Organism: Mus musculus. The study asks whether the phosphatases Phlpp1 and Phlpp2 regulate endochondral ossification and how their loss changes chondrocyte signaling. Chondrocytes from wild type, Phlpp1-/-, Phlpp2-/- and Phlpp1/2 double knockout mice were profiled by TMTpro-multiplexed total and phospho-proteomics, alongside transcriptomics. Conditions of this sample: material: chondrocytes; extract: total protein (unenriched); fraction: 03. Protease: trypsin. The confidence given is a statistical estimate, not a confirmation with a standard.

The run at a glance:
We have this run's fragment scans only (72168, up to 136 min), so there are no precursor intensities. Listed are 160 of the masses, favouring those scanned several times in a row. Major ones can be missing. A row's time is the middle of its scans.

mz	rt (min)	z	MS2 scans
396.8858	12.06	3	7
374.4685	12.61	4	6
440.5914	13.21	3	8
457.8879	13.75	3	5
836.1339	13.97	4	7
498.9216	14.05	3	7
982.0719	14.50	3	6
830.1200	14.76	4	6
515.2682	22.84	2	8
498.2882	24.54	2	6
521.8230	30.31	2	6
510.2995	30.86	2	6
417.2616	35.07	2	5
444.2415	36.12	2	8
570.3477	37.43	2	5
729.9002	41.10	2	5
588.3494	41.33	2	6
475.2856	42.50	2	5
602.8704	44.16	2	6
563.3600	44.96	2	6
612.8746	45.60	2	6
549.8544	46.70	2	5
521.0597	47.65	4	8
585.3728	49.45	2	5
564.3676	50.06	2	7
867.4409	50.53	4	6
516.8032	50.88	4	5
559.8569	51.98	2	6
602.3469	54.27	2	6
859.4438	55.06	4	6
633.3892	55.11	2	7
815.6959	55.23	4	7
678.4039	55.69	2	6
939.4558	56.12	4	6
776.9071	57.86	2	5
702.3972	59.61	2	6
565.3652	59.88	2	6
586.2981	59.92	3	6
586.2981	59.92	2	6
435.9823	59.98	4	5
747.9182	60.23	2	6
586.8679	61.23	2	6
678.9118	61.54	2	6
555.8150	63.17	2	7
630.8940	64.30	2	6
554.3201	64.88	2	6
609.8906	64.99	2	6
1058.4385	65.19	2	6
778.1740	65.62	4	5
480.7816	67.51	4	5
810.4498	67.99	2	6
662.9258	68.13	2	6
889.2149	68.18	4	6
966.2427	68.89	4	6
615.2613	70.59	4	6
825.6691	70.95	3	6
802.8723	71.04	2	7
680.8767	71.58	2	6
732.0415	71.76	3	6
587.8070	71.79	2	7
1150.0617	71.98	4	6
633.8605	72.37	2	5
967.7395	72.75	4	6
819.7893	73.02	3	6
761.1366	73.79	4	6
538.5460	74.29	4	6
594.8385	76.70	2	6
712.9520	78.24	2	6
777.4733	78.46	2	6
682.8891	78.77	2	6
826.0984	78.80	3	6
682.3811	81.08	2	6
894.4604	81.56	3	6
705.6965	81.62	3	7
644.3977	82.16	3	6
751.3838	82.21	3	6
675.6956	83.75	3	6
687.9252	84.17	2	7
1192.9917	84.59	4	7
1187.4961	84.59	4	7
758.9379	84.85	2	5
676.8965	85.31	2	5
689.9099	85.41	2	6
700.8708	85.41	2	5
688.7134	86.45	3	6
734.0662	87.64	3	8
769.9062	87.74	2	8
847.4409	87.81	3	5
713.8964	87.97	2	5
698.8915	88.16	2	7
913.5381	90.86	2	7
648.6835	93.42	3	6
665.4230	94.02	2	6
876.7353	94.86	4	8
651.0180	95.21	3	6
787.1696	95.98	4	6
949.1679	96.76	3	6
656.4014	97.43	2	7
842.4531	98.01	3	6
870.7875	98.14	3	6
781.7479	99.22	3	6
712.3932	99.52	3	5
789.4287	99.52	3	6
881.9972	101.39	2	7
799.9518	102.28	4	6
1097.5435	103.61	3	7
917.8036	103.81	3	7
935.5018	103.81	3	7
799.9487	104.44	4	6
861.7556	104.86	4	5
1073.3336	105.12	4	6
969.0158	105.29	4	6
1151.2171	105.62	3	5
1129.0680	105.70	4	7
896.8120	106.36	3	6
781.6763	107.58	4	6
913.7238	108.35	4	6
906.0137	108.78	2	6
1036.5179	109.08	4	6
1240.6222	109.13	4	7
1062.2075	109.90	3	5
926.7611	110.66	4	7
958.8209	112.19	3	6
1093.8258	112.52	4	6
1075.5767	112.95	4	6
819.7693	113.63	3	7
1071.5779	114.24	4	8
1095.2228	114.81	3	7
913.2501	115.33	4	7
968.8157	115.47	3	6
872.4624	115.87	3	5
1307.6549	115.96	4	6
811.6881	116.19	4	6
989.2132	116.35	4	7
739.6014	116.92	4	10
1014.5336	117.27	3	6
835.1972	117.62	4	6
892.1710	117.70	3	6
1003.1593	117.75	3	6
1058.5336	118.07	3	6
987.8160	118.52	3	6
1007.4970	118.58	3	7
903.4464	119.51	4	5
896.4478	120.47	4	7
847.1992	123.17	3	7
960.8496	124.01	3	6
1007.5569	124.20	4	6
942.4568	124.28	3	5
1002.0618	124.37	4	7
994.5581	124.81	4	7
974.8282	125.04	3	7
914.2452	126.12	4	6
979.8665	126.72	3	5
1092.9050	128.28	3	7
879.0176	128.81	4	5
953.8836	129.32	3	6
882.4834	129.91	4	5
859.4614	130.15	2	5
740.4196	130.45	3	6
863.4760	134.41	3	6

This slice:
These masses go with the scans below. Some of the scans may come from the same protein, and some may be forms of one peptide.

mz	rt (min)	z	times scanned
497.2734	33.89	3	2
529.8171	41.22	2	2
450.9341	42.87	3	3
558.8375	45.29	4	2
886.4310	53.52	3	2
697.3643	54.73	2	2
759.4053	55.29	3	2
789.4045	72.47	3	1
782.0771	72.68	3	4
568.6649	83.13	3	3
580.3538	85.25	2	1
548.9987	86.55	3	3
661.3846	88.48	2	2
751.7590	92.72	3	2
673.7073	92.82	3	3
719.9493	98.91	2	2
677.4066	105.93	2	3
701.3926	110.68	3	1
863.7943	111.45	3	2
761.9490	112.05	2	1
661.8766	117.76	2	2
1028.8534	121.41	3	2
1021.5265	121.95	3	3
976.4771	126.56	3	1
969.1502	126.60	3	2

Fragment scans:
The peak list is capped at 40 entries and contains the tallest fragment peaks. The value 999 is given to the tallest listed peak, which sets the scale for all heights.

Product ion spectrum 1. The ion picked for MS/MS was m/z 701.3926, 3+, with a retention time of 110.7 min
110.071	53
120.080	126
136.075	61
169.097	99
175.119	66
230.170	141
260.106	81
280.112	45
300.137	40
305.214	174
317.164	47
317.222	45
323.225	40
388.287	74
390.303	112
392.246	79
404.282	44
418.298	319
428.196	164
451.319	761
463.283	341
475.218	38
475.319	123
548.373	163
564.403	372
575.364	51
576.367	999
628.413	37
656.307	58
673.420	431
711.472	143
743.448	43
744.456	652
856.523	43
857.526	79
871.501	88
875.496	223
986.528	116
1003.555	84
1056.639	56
Peptide candidates:
  [TMTpro]-SAIPAMQLDC[Carbamidomethyl]FIK[TMTpro] - 99%
Source protein: Peflin (Pef1, Q8BFY6)
Assigned peaks:
- 576.367: b3
- 451.319: y1
- 744.456: b5
- 673.420: b4
- 564.403: y2
- 463.283: b2
- 875.496: b6
- 305.214: tag ion
- 428.196: internal PAMQ
- 548.373: a3
- 711.472: y3
- 120.080: Imm-F
- 986.528: y5
- 169.097: internal PA
- 871.501: y4
- 1003.555: b7
- 260.106: internal MQ
- 392.246: b1
- 656.307: internal PAMQLD
- 300.137: internal PAM

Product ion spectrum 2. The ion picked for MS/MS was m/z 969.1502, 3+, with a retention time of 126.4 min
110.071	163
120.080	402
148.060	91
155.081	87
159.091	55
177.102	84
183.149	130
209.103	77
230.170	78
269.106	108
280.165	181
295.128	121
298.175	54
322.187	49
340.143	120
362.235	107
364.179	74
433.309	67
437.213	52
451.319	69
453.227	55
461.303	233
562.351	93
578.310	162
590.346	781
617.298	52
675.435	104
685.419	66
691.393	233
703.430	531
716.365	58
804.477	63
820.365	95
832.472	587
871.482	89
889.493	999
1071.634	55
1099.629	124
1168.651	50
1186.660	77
Peptide candidates:
  [TMTpro]-GVEIEGPLSAQTNWDIAHMISGFE - 90%
Source protein: Proteasome subunit beta type-4 (Psmb4, P99026)
Assigned peaks:
- 889.493: b6
- 590.346: b3
- 832.472: b5
- 703.430: b4
- 120.080: Imm-F
- 461.303: b2
- 280.165: internal PLS-18
- 110.071: Imm-H
- 1099.629: b8
- 295.128: y2
- 340.143: internal AHM
- 269.106: internal HM
- 362.235: b1
- 675.435: a4
- 820.365: y7
- 562.351: a3
- 148.060: y1
- 871.482: b6-18
- 155.081: internal GP
- 209.103: internal AH
- 1186.660: b9
- 433.309: a2
- 685.419: b4-18
- 804.477: a5
- 1071.634: a8
- 159.091: Imm-W
- 453.227: internal IAHM
- 298.175: internal PLS
- 437.213: internal DIAH
- 1168.651: b9-18
- 322.187: internal IAH

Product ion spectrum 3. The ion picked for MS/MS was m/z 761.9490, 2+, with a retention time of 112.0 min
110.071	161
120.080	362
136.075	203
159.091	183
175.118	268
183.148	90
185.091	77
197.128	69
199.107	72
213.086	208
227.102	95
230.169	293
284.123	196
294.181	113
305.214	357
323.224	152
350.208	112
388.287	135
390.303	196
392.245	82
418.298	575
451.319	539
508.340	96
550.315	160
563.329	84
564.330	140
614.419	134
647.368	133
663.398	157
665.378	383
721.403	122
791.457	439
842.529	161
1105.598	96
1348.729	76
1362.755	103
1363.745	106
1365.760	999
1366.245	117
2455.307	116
Peptide candidates:
  [TMTpro]-LASIAAELQFR - 90%
Source protein: Mitogen-activated protein kinase kinase kinase 4 (Map3k4, O08648)
Assigned peaks:
- 418.298: b1
- 120.080: Imm-F
- 305.214: tag ion
- 175.118: y1
- 390.303: a1
- 1105.598: y10
- 563.329: y4

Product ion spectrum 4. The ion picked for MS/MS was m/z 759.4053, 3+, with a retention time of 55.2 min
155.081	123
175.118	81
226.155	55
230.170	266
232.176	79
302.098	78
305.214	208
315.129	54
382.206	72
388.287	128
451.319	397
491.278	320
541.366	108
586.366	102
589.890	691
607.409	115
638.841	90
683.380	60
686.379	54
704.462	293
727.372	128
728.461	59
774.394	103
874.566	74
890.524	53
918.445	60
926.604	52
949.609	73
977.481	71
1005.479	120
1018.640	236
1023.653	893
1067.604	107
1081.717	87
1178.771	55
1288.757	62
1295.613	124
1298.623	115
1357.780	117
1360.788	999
Peptide candidates:
  [TMTpro]-GEPGESGSPGVQGEPGVK[TMTpro] - 90%
Source protein: Collagen alpha-2(XI) chain (Col11a2, Q64739)
Assigned peaks:
- 451.319: y1
- 491.278: b2
- 704.462: y4
- 305.214: tag ion
- 1005.479: b8
- 607.409: y3
- 774.394: b5
- 382.206: internal PGVQ
- 977.481: a8
- 918.445: b7
- 315.129: internal QGE
- 890.524: y6

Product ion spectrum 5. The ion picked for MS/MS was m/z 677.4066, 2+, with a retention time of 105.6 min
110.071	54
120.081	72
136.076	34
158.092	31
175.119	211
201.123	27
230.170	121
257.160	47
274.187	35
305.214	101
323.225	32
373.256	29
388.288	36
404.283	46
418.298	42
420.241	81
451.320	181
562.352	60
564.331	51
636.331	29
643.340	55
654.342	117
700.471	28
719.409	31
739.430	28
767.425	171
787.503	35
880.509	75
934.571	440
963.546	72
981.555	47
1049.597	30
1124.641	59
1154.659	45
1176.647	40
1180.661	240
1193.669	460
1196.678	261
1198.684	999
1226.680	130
Peptide candidates:
  [TMTpro]-DFSLLTVVR - 99%
Source protein: Collagen alpha-2(XI) chain (Col11a2, Q64739)
Assigned peaks:
- 934.571: y8
- 175.119: y1
- 767.425: b4
- 654.342: b3
- 305.214: tag ion
- 420.241: b1
- 880.509: b5
- 120.081: Imm-F
- 963.546: b6-18
- 257.160: y2-17
- 981.555: b6
- 787.503: y7
- 274.187: y2
- 158.092: y1-17
- 636.331: b3-18
- 373.256: y3
- 700.471: y6
- 739.430: a4

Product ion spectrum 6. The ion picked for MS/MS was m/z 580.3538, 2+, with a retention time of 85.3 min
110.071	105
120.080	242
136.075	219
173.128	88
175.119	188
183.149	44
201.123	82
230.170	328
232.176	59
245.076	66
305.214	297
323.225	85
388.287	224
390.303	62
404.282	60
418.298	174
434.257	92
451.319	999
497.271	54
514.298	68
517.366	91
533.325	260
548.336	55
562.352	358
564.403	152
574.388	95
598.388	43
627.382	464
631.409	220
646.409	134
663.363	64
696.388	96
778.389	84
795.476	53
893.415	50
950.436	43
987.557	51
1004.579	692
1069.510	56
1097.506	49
Peptide candidates:
  [TMTpro]-LDLPIER - 20%
  [TMTpro]-IDIPLER - 10%
Source protein: CTP synthase 1 (Ctps1, P70698) (or a close relative), if the peptide is right
Assigned peaks for the leading candidate:
- 627.382: y5
- 305.214: tag ion
- 533.325: b2
- 175.119: y1
- 418.298: b1
- 646.409: b3
- 514.298: y4
- 390.303: a1
- 497.271: y4-17

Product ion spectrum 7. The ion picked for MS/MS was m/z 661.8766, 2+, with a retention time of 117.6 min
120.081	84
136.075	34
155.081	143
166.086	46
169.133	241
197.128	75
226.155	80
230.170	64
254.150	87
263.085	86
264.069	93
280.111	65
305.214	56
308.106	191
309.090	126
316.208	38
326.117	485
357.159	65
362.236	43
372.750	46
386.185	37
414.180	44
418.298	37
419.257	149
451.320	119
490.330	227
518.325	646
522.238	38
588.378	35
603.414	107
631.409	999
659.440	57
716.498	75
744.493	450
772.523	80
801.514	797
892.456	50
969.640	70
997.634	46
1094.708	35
Peptide candidates:
  [TMTpro]-GGVLLGPVC[Carbamidomethyl]F - 99%
Source protein: Collagen alpha-2(XI) chain (Col11a2, Q64739)
Assigned peaks:
- 631.409: b4
- 801.514: b6
- 518.325: b3
- 326.117: y2
- 744.493: b5
- 169.133: internal PV-28
- 490.330: a3
- 308.106: y2-18
- 419.257: b2
- 155.081: internal GP
- 603.414: a4
- 254.150: internal GPV
- 120.081: Imm-F
- 197.128: internal PV
- 716.498: a5
- 969.640: a8
- 357.159: internal PVC[Carbamidomethyl]
- 305.214: tag ion
- 166.086: y1
- 997.634: b8
- 414.180: internal GPVC[Carbamidomethyl]
- 362.236: b1
- 522.238: y4

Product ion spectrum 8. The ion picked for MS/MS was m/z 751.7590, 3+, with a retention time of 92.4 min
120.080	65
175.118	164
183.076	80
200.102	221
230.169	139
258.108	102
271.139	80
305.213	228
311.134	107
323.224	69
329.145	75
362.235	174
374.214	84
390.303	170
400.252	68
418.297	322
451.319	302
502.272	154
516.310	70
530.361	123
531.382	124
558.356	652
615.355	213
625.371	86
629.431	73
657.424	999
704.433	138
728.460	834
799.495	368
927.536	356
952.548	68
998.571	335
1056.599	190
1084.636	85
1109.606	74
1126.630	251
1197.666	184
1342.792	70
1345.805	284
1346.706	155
Peptide candidates:
  [TMTpro]-GPVVAAQEAQAQAILQQAR - 99%
Source protein: Collagen alpha-2(XI) chain (Col11a2, Q64739)
Assigned peaks:
- 657.424: b4
- 728.460: b5
- 558.356: b3
- 799.495: b6
- 927.536: y8
- 998.571: y9
- 1126.630: y10
- 305.213: tag ion
- 200.102: internal AQ
- 615.355: y5
- 1056.599: b8
- 1197.666: y11
- 362.235: b1
- 175.118: y1
- 502.272: y4
- 530.361: a3
- 311.134: internal AQE-18
- 258.108: internal QE
- 374.214: y3
- 271.139: internal AAQ
- 329.145: internal AQE
- 629.431: a4

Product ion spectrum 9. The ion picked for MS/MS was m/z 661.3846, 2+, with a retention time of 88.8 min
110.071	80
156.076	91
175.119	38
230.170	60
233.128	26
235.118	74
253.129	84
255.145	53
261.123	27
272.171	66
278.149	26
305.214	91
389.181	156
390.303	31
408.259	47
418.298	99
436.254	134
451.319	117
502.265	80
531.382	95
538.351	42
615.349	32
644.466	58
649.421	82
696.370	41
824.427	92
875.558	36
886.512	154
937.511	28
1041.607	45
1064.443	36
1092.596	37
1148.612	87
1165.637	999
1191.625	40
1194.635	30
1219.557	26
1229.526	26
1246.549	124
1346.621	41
Peptide candidates:
  [TMTpro]-MPYQILPR - 99%
Source protein: Integrin alpha-5 (Itga5, P11688)
Assigned peaks:
- 886.512: y7
- 436.254: b1
- 824.427: b4
- 305.214: tag ion
- 272.171: y2
- 255.145: y2-17
- 408.259: a1
- 696.370: b3
- 175.119: y1
- 937.511: b5

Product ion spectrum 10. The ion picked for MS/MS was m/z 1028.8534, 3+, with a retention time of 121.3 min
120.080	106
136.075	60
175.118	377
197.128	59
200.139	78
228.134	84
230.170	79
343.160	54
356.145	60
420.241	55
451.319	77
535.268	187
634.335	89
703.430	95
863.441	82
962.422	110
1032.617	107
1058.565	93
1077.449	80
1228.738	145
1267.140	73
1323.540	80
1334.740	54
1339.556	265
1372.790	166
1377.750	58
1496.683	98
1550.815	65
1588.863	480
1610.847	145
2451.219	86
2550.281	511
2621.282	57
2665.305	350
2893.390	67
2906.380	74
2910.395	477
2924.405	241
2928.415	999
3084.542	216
Peptide candidates:
  [TMTpro]-DDVTQFSYVDSEGSPVGVVQLTFLR and a sodium ion in place of a proton (+21.982 Da), position not fixed by the fragments - 40%
Source protein: Collagen alpha-2(XI) chain (Col11a2, Q64739), if the peptide is right
Assigned peaks:
- 2550.281: y23
- 1588.863: y15
- 175.118: y1
- 2665.305: y24
- 3084.542: p
- 535.268: b2
- 1372.790: y13
- 1228.738: y11
- 1032.617: y9
- 120.080: Imm-F
- 1496.683: b10
- 634.335: b3
- 2451.219: y22
- 228.134: internal VQ
- 863.441: b5
- 200.139: internal VQ-28
- 1267.140: y23-17^2
- 2893.390: b24-17
- 136.075: Imm-Y
- 197.128: internal PV
- 420.241: b1

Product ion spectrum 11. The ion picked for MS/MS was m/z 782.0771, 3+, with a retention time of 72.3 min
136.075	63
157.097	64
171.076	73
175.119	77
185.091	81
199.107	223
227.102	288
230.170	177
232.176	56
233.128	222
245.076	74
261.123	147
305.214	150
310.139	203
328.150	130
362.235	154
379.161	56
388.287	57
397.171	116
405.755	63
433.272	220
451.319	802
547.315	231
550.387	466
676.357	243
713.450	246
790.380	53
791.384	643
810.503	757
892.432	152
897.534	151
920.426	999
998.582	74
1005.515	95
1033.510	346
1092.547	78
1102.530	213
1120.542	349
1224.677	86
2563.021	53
Peptide candidates:
  [TMTpro]-GANEDELSPETSPYVK[TMTpro] - 99%
Source protein: Collagen alpha-2(XI) chain (Col11a2, Q64739)
Assigned peaks:
- 920.426: b6
- 451.319: y1
- 810.503: y4
- 791.384: b5
- 550.387: y2
- 1120.542: b8
- 1033.510: b7
- 227.102: internal PE
- 713.450: y3
- 676.357: b4
- 547.315: b3
- 199.107: internal PE-28
- 233.128: internal PY-28
- 433.272: b2
- 1102.530: b8-18
- 310.139: internal PET-18
- 362.235: b1
- 892.432: a6
- 897.534: y5
- 305.214: tag ion
- 261.123: internal PY
- 328.150: internal PET
- 1005.515: a7
- 1224.677: y8
- 185.091: internal SP
- 1092.547: a8
- 245.076: internal ED
- 998.582: y6
- 157.097: internal SP-28
- 136.075: Imm-Y
- 405.755: y4^2

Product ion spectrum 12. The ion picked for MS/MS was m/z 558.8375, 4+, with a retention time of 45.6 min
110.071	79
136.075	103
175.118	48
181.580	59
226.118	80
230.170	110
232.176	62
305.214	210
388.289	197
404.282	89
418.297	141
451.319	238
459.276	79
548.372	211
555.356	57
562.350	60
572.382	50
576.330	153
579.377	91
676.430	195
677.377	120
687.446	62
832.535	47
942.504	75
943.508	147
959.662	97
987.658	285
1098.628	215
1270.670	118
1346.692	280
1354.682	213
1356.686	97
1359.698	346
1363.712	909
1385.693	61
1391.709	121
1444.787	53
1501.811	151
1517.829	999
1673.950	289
Peptide candidates:
  [TMTpro]-LHK[TMTpro]PQSQEPQK[TMTpro] - 99%
Source protein: Collagen alpha-2(XI) chain (Col11a2, Q64739)
Assigned peaks:
- 987.658: b3
- 451.319: y1
- 305.214: tag ion
- 676.430: y3
- 418.297: b1
- 959.662: a3
- 579.377: y2
- 110.071: Imm-H
- 562.350: y2-17
- 555.356: b2

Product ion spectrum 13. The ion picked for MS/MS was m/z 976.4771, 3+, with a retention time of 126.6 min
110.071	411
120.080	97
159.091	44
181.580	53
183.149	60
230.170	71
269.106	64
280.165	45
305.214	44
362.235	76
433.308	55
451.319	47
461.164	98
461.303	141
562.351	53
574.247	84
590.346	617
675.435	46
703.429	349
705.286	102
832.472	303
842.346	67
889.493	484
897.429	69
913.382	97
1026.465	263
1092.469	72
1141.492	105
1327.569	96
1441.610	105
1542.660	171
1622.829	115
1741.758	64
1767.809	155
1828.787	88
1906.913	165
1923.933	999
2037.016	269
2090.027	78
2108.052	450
Against scan 2, the neutral mass is about 21.98 Da heavier. The peaks in common include scan 2's b1, b2, b3, b4, b5 and b6. Shifted by that mass: scan 2's y7 to 842.346.
Peptide candidates:
  [TMTpro]-GVEIEGPLSAQTNWDIAHMISGFE plus a sodium ion in place of a proton (+21.982 Da), site not determined - 90%
Source protein: Proteasome subunit beta type-4 (Psmb4, P99026)
Assigned peaks:
- 590.346: b3
- 889.493: b6
- 110.071: Imm-H
- 703.429: b4
- 832.472: b5
- 1026.465: y9
- 1542.660: y13
- 461.303: b2
- 1441.610: y12
- 1141.492: y10
- 705.286: y6
- 461.164: y4
- 120.080: Imm-F
- 913.382: y8
- 1327.569: y11
- 1828.787: y16
- 574.247: y5
- 362.235: b1
- 842.346: y7
- 1741.758: y15
- 269.106: internal HM
- 433.308: a2
- 562.351: a3
- 675.435: a4
- 159.091: Imm-W
- 305.214: tag ion

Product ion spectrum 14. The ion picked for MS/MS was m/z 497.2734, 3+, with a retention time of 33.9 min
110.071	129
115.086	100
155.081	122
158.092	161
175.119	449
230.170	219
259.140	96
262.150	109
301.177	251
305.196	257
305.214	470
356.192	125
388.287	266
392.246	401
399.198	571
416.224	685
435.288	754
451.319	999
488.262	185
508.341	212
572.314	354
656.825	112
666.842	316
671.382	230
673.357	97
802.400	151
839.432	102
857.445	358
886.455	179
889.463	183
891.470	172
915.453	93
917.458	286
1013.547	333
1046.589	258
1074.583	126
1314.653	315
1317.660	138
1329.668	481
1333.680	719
Peptide candidates:
  [TMTpro]-GDRGEVGVPGSR - 99%
Source protein: Collagen alpha-2(XI) chain (Col11a2, Q64739)
Assigned peaks:
- 416.224: y4
- 399.198: y4-17
- 305.214: tag ion
- 175.119: y1
- 857.445: y9
- 572.314: y6
- 1013.547: y10
- 1046.589: a8
- 671.382: y7
- 488.262: b7^2
- 158.092: y1-17
- 802.400: b5-17
- 1074.583: b8
- 262.150: y2
- 839.432: y9-18
- 673.357: b4-17

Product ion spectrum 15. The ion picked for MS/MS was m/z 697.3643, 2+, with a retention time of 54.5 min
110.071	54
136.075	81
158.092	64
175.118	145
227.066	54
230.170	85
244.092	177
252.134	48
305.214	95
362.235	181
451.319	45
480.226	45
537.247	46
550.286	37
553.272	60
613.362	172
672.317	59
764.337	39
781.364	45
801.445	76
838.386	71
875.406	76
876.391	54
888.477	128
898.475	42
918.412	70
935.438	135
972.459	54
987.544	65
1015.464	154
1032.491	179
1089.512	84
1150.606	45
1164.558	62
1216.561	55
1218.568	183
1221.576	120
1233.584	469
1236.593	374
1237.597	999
Peptide candidates:
  [TMTpro]-GPPGPMGYTGR - 99%
Source protein: Collagen alpha-2(XI) chain (Col11a2, Q64739)
Assigned peaks:
- 362.235: b1
- 1032.491: y10
- 613.362: b4
- 1015.464: y10-17
- 175.118: y1
- 935.438: y9
- 305.214: tag ion
- 136.075: Imm-Y
- 838.386: y8
- 918.412: y9-17
- 158.092: y1-17
- 553.272: y5
- 252.134: internal PPG
- 537.247: internal PPGPMG
- 781.364: y7
- 480.226: internal PPGPM
- 898.475: b7
- 764.337: y7-17

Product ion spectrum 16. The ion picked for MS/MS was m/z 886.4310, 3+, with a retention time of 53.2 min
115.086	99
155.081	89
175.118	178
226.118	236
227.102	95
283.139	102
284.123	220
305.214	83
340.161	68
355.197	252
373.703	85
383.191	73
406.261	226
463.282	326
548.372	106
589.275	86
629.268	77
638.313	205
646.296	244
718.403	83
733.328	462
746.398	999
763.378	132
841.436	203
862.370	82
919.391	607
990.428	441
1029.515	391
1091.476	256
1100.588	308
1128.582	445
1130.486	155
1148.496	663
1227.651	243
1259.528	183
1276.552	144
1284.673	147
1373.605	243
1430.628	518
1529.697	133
Peptide candidates:
  [TMTpro]-TGP[Oxidation]P[Oxidation]GP[Oxidation]P[Oxidation]GVVGPQGTAGESGPMGER - 75%
Source protein: Collagen alpha-2(XI) chain (Col11a2, Q64739), if the peptide is right
Assigned peaks:
- 746.398: b5
- 1148.496: y12
- 919.391: y9
- 1430.628: y15
- 733.328: y7
- 1128.582: b9
- 990.428: y10
- 1029.515: b8
- 463.282: b2
- 1100.588: a9
- 1091.476: y11
- 646.296: y6
- 1227.651: b10
- 1373.605: y14
- 226.118: internal PQ
- 406.261: b1
- 284.123: internal GP[Oxidation]P[Oxidation]
- 841.436: b6-18
- 1259.528: y13-17
- 175.118: y1
- 1130.486: y12-18
- 1284.673: b11
- 1276.552: y13
- 1529.697: y16
- 283.139: internal GPQ
- 227.102: internal P[Oxidation]P[Oxidation]
- 155.081: internal GP
- 589.275: y5
- 718.403: a5
- 305.214: tag ion
- 862.370: y8
- 629.268: y6-17
- 383.191: internal P[Oxidation]P[Oxidation]GV
- 340.161: internal GPQG

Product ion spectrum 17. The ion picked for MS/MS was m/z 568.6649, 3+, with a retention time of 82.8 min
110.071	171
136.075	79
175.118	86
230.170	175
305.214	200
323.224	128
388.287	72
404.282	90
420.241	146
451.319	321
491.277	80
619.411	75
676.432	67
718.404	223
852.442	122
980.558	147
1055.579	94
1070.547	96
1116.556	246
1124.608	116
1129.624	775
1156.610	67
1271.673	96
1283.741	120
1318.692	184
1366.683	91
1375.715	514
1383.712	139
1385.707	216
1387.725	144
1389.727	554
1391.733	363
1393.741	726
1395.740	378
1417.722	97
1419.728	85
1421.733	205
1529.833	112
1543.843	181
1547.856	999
Peptide candidates: unknown

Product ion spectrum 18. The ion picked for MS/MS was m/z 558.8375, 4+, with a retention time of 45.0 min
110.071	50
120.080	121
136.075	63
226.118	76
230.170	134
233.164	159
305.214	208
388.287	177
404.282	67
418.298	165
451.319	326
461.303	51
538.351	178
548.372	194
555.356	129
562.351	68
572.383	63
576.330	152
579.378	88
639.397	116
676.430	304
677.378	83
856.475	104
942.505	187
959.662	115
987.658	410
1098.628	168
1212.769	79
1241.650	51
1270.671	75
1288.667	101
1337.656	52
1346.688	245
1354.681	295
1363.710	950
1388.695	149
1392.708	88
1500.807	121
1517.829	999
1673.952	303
Same precursor as scan 12. The peaks in common include that scan's b1, b2, b3, y1, y2 and y3.
Peptide candidates:
  [TMTpro]-LHK[TMTpro]PQSQEPQK[TMTpro] - 99%
Source protein: Collagen alpha-2(XI) chain (Col11a2, Q64739)
Assigned peaks:
- 987.658: b3
- 451.319: y1
- 676.430: y3
- 305.214: tag ion
- 418.298: b1
- 555.356: b2
- 959.662: a3
- 579.378: y2
- 1212.769: b5
- 562.351: y2-17
- 110.071: Imm-H

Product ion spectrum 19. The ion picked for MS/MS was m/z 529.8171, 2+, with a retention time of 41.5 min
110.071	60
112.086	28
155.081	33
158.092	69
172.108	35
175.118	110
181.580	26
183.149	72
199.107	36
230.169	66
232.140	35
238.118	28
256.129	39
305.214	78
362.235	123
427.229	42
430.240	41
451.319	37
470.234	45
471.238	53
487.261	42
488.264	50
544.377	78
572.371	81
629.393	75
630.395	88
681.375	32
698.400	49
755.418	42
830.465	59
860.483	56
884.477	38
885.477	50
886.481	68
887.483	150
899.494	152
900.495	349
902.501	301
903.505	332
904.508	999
Peptide candidates:
  [TMTpro]-GPIGPTGR - 98%
Source protein: Collagen alpha-2(XI) chain (Col11a2, Q64739)
Assigned peaks:
- 362.235: b1
- 175.118: y1
- 572.371: b3
- 305.214: tag ion
- 544.377: a3
- 629.393: b4
- 158.092: y1-17
- 470.234: y5-17
- 487.261: y5
- 430.240: y4
- 232.140: y2
- 112.086: Imm-R-17

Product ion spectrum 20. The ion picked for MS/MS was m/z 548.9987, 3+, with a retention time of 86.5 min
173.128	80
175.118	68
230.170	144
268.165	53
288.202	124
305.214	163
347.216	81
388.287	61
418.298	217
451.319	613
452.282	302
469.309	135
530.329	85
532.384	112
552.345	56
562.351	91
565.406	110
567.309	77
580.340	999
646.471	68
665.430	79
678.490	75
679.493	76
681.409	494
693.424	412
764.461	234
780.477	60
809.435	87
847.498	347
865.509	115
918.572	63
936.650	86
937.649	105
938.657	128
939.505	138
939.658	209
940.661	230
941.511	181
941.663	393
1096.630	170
Peptide candidates:
  [TMTpro]-FQIATVTEK[TMTpro] - 99%
Source protein: Proteasome subunit beta type-4 (Psmb4, P99026)
Assigned peaks:
- 580.340: b2
- 451.319: y1
- 681.409: y3
- 693.424: b3
- 847.498: b5-18
- 452.282: b1
- 764.461: b4
- 305.214: tag ion
- 865.509: b5
- 562.351: y2-18
- 665.430: a3
- 780.477: y4
- 552.345: a2

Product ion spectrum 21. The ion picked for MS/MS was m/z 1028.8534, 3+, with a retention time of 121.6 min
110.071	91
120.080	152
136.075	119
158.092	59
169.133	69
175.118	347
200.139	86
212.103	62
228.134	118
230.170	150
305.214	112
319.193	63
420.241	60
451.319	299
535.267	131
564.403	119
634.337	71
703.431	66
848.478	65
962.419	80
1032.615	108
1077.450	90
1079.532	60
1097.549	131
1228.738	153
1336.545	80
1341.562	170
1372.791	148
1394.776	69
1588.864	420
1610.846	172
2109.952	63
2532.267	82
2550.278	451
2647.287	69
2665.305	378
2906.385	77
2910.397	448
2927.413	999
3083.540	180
Peptide candidates:
  [TMTpro]-DDVTQFSYVDSEGSPVGVVQLTFLR and a sodium ion in place of a proton (+21.982 Da), position not fixed by the fragments - 40%
Source protein: Collagen alpha-2(XI) chain (Col11a2, Q64739), if the peptide is right
Assigned peaks:
- 2550.278: y23
- 1588.864: y15
- 2665.305: y24
- 175.118: y1
- 1228.738: y11
- 120.080: Imm-F
- 1372.791: y13
- 1097.549: b7
- 535.267: b2
- 136.075: Imm-Y
- 228.134: internal VQ
- 305.214: tag ion
- 1032.615: y9
- 200.139: internal VQ-28
- 2532.267: y23-18
- 634.337: b3
- 2647.287: y24-18
- 2109.952: b17
- 420.241: b1
- 1079.532: b7-18
- 158.092: y1-17

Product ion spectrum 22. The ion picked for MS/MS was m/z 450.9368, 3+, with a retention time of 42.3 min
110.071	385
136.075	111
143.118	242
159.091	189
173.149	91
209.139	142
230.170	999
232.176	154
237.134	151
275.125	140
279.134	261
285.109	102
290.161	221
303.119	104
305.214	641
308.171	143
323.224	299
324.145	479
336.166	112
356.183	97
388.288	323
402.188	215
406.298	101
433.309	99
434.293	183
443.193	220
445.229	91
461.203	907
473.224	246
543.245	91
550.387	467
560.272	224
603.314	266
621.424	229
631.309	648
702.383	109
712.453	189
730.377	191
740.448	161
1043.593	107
Peptide candidates:
  WHHVAVAVK[TMTpro] - 99%
Source protein: Collagen alpha-2(XI) chain (Col11a2, Q64739)
Assigned peaks:
- 461.203: b3
- 631.309: b5
- 305.214: tag ion
- 324.145: b2
- 550.387: y2
- 110.071: Imm-H
- 603.314: a5
- 621.424: y3
- 560.272: b4
- 443.193: b3-18
- 730.377: b6
- 159.091: Imm-W
- 434.293: y1-17
- 237.134: internal HV
- 308.171: internal HVA
- 209.139: internal HV-28
- 275.125: internal HH
- 702.383: a6
- 433.309: y1-18
- 445.229: internal HHVA

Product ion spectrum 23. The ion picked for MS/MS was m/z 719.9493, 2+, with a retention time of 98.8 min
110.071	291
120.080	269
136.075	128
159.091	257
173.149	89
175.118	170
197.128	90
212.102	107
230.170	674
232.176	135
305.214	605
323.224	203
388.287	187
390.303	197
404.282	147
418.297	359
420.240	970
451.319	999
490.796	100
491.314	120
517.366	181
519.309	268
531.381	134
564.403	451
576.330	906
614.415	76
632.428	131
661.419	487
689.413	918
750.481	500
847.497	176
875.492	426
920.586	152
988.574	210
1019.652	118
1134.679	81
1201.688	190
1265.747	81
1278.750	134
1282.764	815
Peptide candidates:
  [TMTpro]-DVGIWLK[TMTpro] - 99%
Source protein: LEM domain-containing protein 2 (Lemd2, Q6DVA0)
Assigned peaks:
- 451.319: y1
- 420.240: b1
- 689.413: b4
- 576.330: b3
- 305.214: tag ion
- 750.481: y3
- 661.419: a4
- 564.403: y2
- 875.492: b5
- 519.309: b2
- 159.091: Imm-W
- 988.574: b6
- 847.497: a5
- 920.586: y5
- 491.314: a2
- 1019.652: y6

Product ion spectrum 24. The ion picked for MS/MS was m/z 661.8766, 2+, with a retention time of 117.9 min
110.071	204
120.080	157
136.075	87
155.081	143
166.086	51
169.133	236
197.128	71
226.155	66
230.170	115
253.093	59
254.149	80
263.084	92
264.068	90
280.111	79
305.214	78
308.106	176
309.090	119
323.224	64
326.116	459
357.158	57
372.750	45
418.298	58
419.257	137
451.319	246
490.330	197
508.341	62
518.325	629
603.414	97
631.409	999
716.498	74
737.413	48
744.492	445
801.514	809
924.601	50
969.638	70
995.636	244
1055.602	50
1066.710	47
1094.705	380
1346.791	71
Same precursor as scan 7 and at about the same time. Shared peaks include scan 7's b2, b3, b4, b5, b6, y1 and y2.
Peptide candidates:
  [TMTpro]-GGVLLGPVC[Carbamidomethyl]F - 99%
Source protein: Collagen alpha-2(XI) chain (Col11a2, Q64739)
Assigned peaks:
- 631.409: b4
- 801.514: b6
- 518.325: b3
- 326.116: y2
- 744.492: b5
- 169.133: internal PV-28
- 490.330: a3
- 308.106: y2-18
- 120.080: Imm-F
- 155.081: internal GP
- 419.257: b2
- 603.414: a4
- 254.149: internal GPV
- 305.214: tag ion
- 716.498: a5
- 197.128: internal PV
- 357.158: internal PVC[Carbamidomethyl]
- 166.086: y1

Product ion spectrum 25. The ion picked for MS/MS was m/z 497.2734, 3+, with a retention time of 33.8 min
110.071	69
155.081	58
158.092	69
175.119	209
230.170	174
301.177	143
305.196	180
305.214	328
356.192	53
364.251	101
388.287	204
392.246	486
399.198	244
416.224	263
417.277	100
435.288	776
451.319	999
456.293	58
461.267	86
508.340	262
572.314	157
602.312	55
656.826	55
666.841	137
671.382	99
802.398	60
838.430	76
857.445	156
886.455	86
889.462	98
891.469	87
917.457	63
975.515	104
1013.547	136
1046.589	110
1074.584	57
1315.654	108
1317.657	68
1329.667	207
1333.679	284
Same precursor as scan 14 and at about the same time. Recurring here: scan 14's b8, y1, y4, y6, y7, y9 and y10.
Peptide candidates:
  [TMTpro]-GDRGEVGVPGSR - 99%
Source protein: Collagen alpha-2(XI) chain (Col11a2, Q64739)
Assigned peaks:
- 305.214: tag ion
- 416.224: y4
- 399.198: y4-17
- 175.119: y1
- 572.314: y6
- 857.445: y9
- 1013.547: y10
- 1046.589: a8
- 975.515: b7
- 671.382: y7
- 158.092: y1-17
- 802.398: b5-17
- 1074.584: b8

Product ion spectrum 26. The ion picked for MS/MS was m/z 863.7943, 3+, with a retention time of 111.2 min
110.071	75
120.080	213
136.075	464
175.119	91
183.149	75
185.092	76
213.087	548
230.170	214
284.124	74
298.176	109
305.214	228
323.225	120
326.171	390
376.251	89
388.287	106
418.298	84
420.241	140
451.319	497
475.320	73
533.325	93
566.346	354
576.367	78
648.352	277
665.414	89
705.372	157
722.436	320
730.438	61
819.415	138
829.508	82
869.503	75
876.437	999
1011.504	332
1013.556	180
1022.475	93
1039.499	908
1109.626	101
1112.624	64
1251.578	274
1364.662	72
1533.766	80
Peptide candidates:
  [TMTpro]-DLDGNGYPDLIVGSFGVDK[TMTpro] - 99%
Source protein: Integrin alpha-5 (Itga5, P11688)
Assigned peaks:
- 876.437: b6
- 1039.499: b7
- 213.087: internal PD
- 451.319: y1
- 136.075: Imm-Y
- 326.171: internal PDL
- 566.346: y2
- 1011.504: a7
- 722.436: y4
- 648.352: b3
- 1251.578: b9
- 305.214: tag ion
- 120.080: Imm-F
- 1013.556: y7
- 705.372: b4
- 420.241: b1
- 819.415: b5
- 533.325: b2
- 1022.475: b7-17
- 665.414: y3
- 185.092: internal PD-28
- 869.503: y5
- 1364.662: b10
- 1112.624: y8

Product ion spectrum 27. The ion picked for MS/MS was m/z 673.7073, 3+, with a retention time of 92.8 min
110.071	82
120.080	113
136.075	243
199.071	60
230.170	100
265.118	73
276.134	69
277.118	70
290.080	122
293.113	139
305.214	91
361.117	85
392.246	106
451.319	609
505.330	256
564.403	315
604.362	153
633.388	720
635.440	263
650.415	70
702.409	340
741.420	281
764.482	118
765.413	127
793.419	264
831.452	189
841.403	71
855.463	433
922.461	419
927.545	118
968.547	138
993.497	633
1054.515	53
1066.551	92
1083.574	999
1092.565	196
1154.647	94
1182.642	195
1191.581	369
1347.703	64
Peptide candidates:
  [TMTpro]-SLQC[Carbamidomethyl]EAVYEALK[TMTpro] - 99%
Source protein: Integrin alpha-5 (Itga5, P11688)
Assigned peaks:
- 633.388: b3
- 993.497: b6
- 451.319: y1
- 922.461: b5
- 564.403: y2
- 793.419: b4
- 635.440: y3
- 505.330: b2
- 136.075: Imm-Y
- 1092.565: b7
- 293.113: internal YE
- 290.080: internal C[Carbamidomethyl]E
- 927.545: y5
- 764.482: y4
- 392.246: b1
- 305.214: tag ion
- 361.117: internal C[Carbamidomethyl]EA
- 265.118: internal YE-28

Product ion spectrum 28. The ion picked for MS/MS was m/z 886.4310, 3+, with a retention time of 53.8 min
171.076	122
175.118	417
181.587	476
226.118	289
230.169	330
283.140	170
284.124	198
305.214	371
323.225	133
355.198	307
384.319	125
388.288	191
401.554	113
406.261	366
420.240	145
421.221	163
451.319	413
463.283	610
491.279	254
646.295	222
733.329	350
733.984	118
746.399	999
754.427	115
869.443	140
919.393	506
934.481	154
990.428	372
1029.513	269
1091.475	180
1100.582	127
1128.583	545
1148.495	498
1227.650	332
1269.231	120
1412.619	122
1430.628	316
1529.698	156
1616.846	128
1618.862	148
Peptide candidates:
  [TMTpro]-TGP[Oxidation]P[Oxidation]GP[Oxidation]P[Oxidation]GVVGPQGTAGESGPMGER - 75%
Source protein: Collagen alpha-2(XI) chain (Col11a2, Q64739), if the peptide is right
Assigned peaks:
- 746.399: b5
- 463.283: b2
- 1128.583: b9
- 919.393: y9
- 1148.495: y12
- 175.118: y1
- 990.428: y10
- 305.214: tag ion
- 406.261: b1
- 733.329: y7
- 1227.650: b10
- 1430.628: y15
- 226.118: internal PQ
- 1029.513: b8
- 646.295: y6
- 284.124: internal GP[Oxidation]P[Oxidation]
- 1091.475: y11
- 283.140: internal GPQ
- 1529.698: y16
- 1100.582: a9
- 171.076: internal GP[Oxidation]
- 1412.619: y15-18

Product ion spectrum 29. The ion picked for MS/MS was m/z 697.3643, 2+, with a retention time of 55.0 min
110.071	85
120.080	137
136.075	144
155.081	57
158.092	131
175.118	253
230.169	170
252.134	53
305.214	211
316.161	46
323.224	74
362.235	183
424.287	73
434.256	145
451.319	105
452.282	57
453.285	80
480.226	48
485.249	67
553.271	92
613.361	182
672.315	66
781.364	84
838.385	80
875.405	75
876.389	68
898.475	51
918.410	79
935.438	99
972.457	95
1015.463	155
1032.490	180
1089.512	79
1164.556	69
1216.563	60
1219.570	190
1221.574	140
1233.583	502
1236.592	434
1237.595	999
The same precursor as scan 15. The peaks in common include scan 15's b4, b7, y1, y5, y7, y8, y9 and y10.
Peptide candidates:
  [TMTpro]-GPPGPMGYTGR - 99%
Source protein: Collagen alpha-2(XI) chain (Col11a2, Q64739)
Assigned peaks:
- 175.118: y1
- 305.214: tag ion
- 362.235: b1
- 613.361: b4
- 1032.490: y10
- 1015.463: y10-17
- 136.075: Imm-Y
- 158.092: y1-17
- 935.438: y9
- 553.271: y5
- 781.364: y7
- 838.385: y8
- 918.410: y9-17
- 252.134: internal PPG
- 898.475: b7
- 480.226: internal PPGPM
- 316.161: y3-17

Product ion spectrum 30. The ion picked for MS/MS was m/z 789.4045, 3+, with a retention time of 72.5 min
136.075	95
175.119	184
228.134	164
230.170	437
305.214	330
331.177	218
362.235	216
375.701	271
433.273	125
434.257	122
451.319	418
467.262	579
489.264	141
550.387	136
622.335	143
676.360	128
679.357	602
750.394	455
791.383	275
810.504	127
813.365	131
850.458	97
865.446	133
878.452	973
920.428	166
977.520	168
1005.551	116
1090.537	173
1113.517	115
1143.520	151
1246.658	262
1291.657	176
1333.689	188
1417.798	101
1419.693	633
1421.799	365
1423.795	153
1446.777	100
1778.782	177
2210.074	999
Relative to scan 11, the neutral mass is about 21.98 Da heavier. Shared peaks include that scan's b1, b2, b4, b5, b6, y1, y2 and y4. Shifted by that mass: that scan's y8 to 1246.658.
Peptide candidates:
  [TMTpro]-GANEDELSPETSPYVK[TMTpro], carrying a sodium ion in place of a proton (+21.982 Da) at an undetermined site - 90%
Source protein: Collagen alpha-2(XI) chain (Col11a2, Q64739)
Assigned peaks:
- 451.319: y1
- 305.214: tag ion
- 791.383: b5
- 1246.658: y8
- 362.235: b1
- 1333.689: y9
- 920.428: b6
- 550.387: y2
- 676.360: b4
- 810.504: y4
- 433.273: b2
- 1446.777: y10
- 136.075: Imm-Y

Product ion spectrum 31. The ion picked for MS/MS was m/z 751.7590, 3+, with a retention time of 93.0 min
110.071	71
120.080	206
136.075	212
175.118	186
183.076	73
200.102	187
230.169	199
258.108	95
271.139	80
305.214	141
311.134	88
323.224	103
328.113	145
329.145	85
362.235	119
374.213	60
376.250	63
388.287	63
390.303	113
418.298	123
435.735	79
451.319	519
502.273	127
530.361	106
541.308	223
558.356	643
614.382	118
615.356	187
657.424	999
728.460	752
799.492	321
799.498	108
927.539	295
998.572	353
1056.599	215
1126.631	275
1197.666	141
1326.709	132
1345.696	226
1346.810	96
The same precursor as scan 8. Recurring here: that scan's y1, y3, y4, y5, y8, y9, y10 and y11.
Peptide candidates:
  [TMTpro]-GPVVAAQEAQAQAILQQAR - 99%
Source protein: Collagen alpha-2(XI) chain (Col11a2, Q64739)
Assigned peaks:
- 657.424: b4
- 728.460: b5
- 558.356: b3
- 998.572: y9
- 927.539: y8
- 1126.631: y10
- 1056.599: b8
- 200.102: internal AQ
- 615.356: y5
- 175.118: y1
- 1197.666: y11
- 305.214: tag ion
- 502.273: y4
- 362.235: b1
- 799.498: b6
- 530.361: a3
- 258.108: internal QE
- 311.134: internal AQE-18
- 329.145: internal AQE
- 271.139: internal AAQ
- 374.213: y3

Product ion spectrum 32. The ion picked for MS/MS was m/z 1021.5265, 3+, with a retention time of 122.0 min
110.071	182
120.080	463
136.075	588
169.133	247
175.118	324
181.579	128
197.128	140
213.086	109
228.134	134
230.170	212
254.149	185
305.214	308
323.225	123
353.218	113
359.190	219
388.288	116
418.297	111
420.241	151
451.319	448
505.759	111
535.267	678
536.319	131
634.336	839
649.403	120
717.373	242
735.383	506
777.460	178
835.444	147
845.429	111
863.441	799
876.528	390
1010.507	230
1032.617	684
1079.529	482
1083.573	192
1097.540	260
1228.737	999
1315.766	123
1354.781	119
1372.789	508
Peptide candidates:
  [TMTpro]-DDVTQFSYVDSEGSPVGVVQLTFLR - 99%
Source protein: Collagen alpha-2(XI) chain (Col11a2, Q64739)
Assigned peaks:
- 1228.737: y11
- 634.336: b3
- 863.441: b5
- 1032.617: y9
- 535.267: b2
- 136.075: Imm-Y
- 1372.789: y13
- 735.383: b4
- 1079.529: b7-18
- 120.080: Imm-F
- 876.528: y7
- 175.118: y1
- 305.214: tag ion
- 1097.540: b7
- 169.133: internal PV-28
- 717.373: b4-18
- 1010.507: b6
- 254.149: internal PVG
- 777.460: y6
- 420.241: b1
- 835.444: a5
- 197.128: internal PV
- 228.134: internal VQ
- 536.319: y4
- 1315.766: y12
- 649.403: y5
- 1354.781: y13-18
- 353.218: internal PVGV
- 845.429: b5-18

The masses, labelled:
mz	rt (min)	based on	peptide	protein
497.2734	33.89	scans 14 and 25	[TMTpro]-GDRGEVGVPGSR	Col11a2
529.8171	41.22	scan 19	[TMTpro]-GPIGPTGR	Col11a2
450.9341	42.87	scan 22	WHHVAVAVK[TMTpro]	Col11a2
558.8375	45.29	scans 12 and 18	[TMTpro]-LHK[TMTpro]PQSQEPQK[TMTpro]	Col11a2
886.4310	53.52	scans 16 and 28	[TMTpro]-TGP[Oxidation]P[Oxidation]GP[Oxidation]P[Oxidation]GVVGPQGTAGESGPMGER (uncertain)	Col11a2, if the peptide is right
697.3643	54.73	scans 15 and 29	[TMTpro]-GPPGPMGYTGR	Col11a2
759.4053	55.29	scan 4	[TMTpro]-GEPGESGSPGVQGEPGVK[TMTpro]	Col11a2
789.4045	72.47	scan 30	[TMTpro]-GANEDELSPETSPYVK[TMTpro] plus a sodium ion in place of a proton (+21.982 Da), site not determined	Col11a2
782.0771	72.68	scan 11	[TMTpro]-GANEDELSPETSPYVK[TMTpro]	Col11a2
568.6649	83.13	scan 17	unlabelled	-
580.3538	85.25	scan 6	[TMTpro]-LDLPIER (only a guess)	Ctps1 (or a close relative), if the peptide is right
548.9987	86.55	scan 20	[TMTpro]-FQIATVTEK[TMTpro]	Psmb4
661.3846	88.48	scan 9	[TMTpro]-MPYQILPR	Itga5
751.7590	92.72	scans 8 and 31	[TMTpro]-GPVVAAQEAQAQAILQQAR	Col11a2
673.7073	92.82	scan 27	[TMTpro]-SLQC[Carbamidomethyl]EAVYEALK[TMTpro]	Itga5
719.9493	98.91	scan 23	[TMTpro]-DVGIWLK[TMTpro]	Lemd2
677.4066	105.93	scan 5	[TMTpro]-DFSLLTVVR	Col11a2
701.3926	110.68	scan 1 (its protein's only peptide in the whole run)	[TMTpro]-SAIPAMQLDC[Carbamidomethyl]FIK[TMTpro]	Pef1 (rests on one peptide)
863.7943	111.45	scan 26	[TMTpro]-DLDGNGYPDLIVGSFGVDK[TMTpro]	Itga5
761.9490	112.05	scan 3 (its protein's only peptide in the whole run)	[TMTpro]-LASIAAELQFR	Map3k4 (rests on one peptide)
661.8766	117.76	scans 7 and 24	[TMTpro]-GGVLLGPVC[Carbamidomethyl]F	Col11a2
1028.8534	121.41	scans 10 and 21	[TMTpro]-DDVTQFSYVDSEGSPVGVVQLTFLR + a sodium ion in place of a proton (+21.982 Da) (site open) (only a guess)	Col11a2, if the peptide is right
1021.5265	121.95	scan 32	[TMTpro]-DDVTQFSYVDSEGSPVGVVQLTFLR	Col11a2
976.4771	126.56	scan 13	[TMTpro]-GVEIEGPLSAQTNWDIAHMISGFE with a sodium ion in place of a proton (+21.982 Da) (unlocalised)	Psmb4
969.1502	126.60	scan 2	[TMTpro]-GVEIEGPLSAQTNWDIAHMISGFE	Psmb4

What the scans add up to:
- Scans 2, 13 and 20: 2 peptides of Proteasome subunit beta type-4 (Psmb4, P99026). These scans cover residues 232-264 of its 264 residues.
- Scans 4, 5, 7, 8, 11, 12, 14, 15, 18, 19, 22, 24, 25, 29, 30, 31 and 32: 11 peptides of Collagen alpha-2(XI) chain (Col11a2, Q64739). These scans cover residues 83-91, 149-157, 255-265, 464-482, 487-497, 754-765, 1054-1061, 1213-1230, 1617-1641, 1668-1683 and 1725-1734 of its 1736 residues. Scans 10, 16, 21 and 28 may belong here too.
- Scans 9, 26 and 27: 3 peptides of Integrin alpha-5 (Itga5, P11688). These scans cover residues 468-486 and 958-977 of its 1053 residues.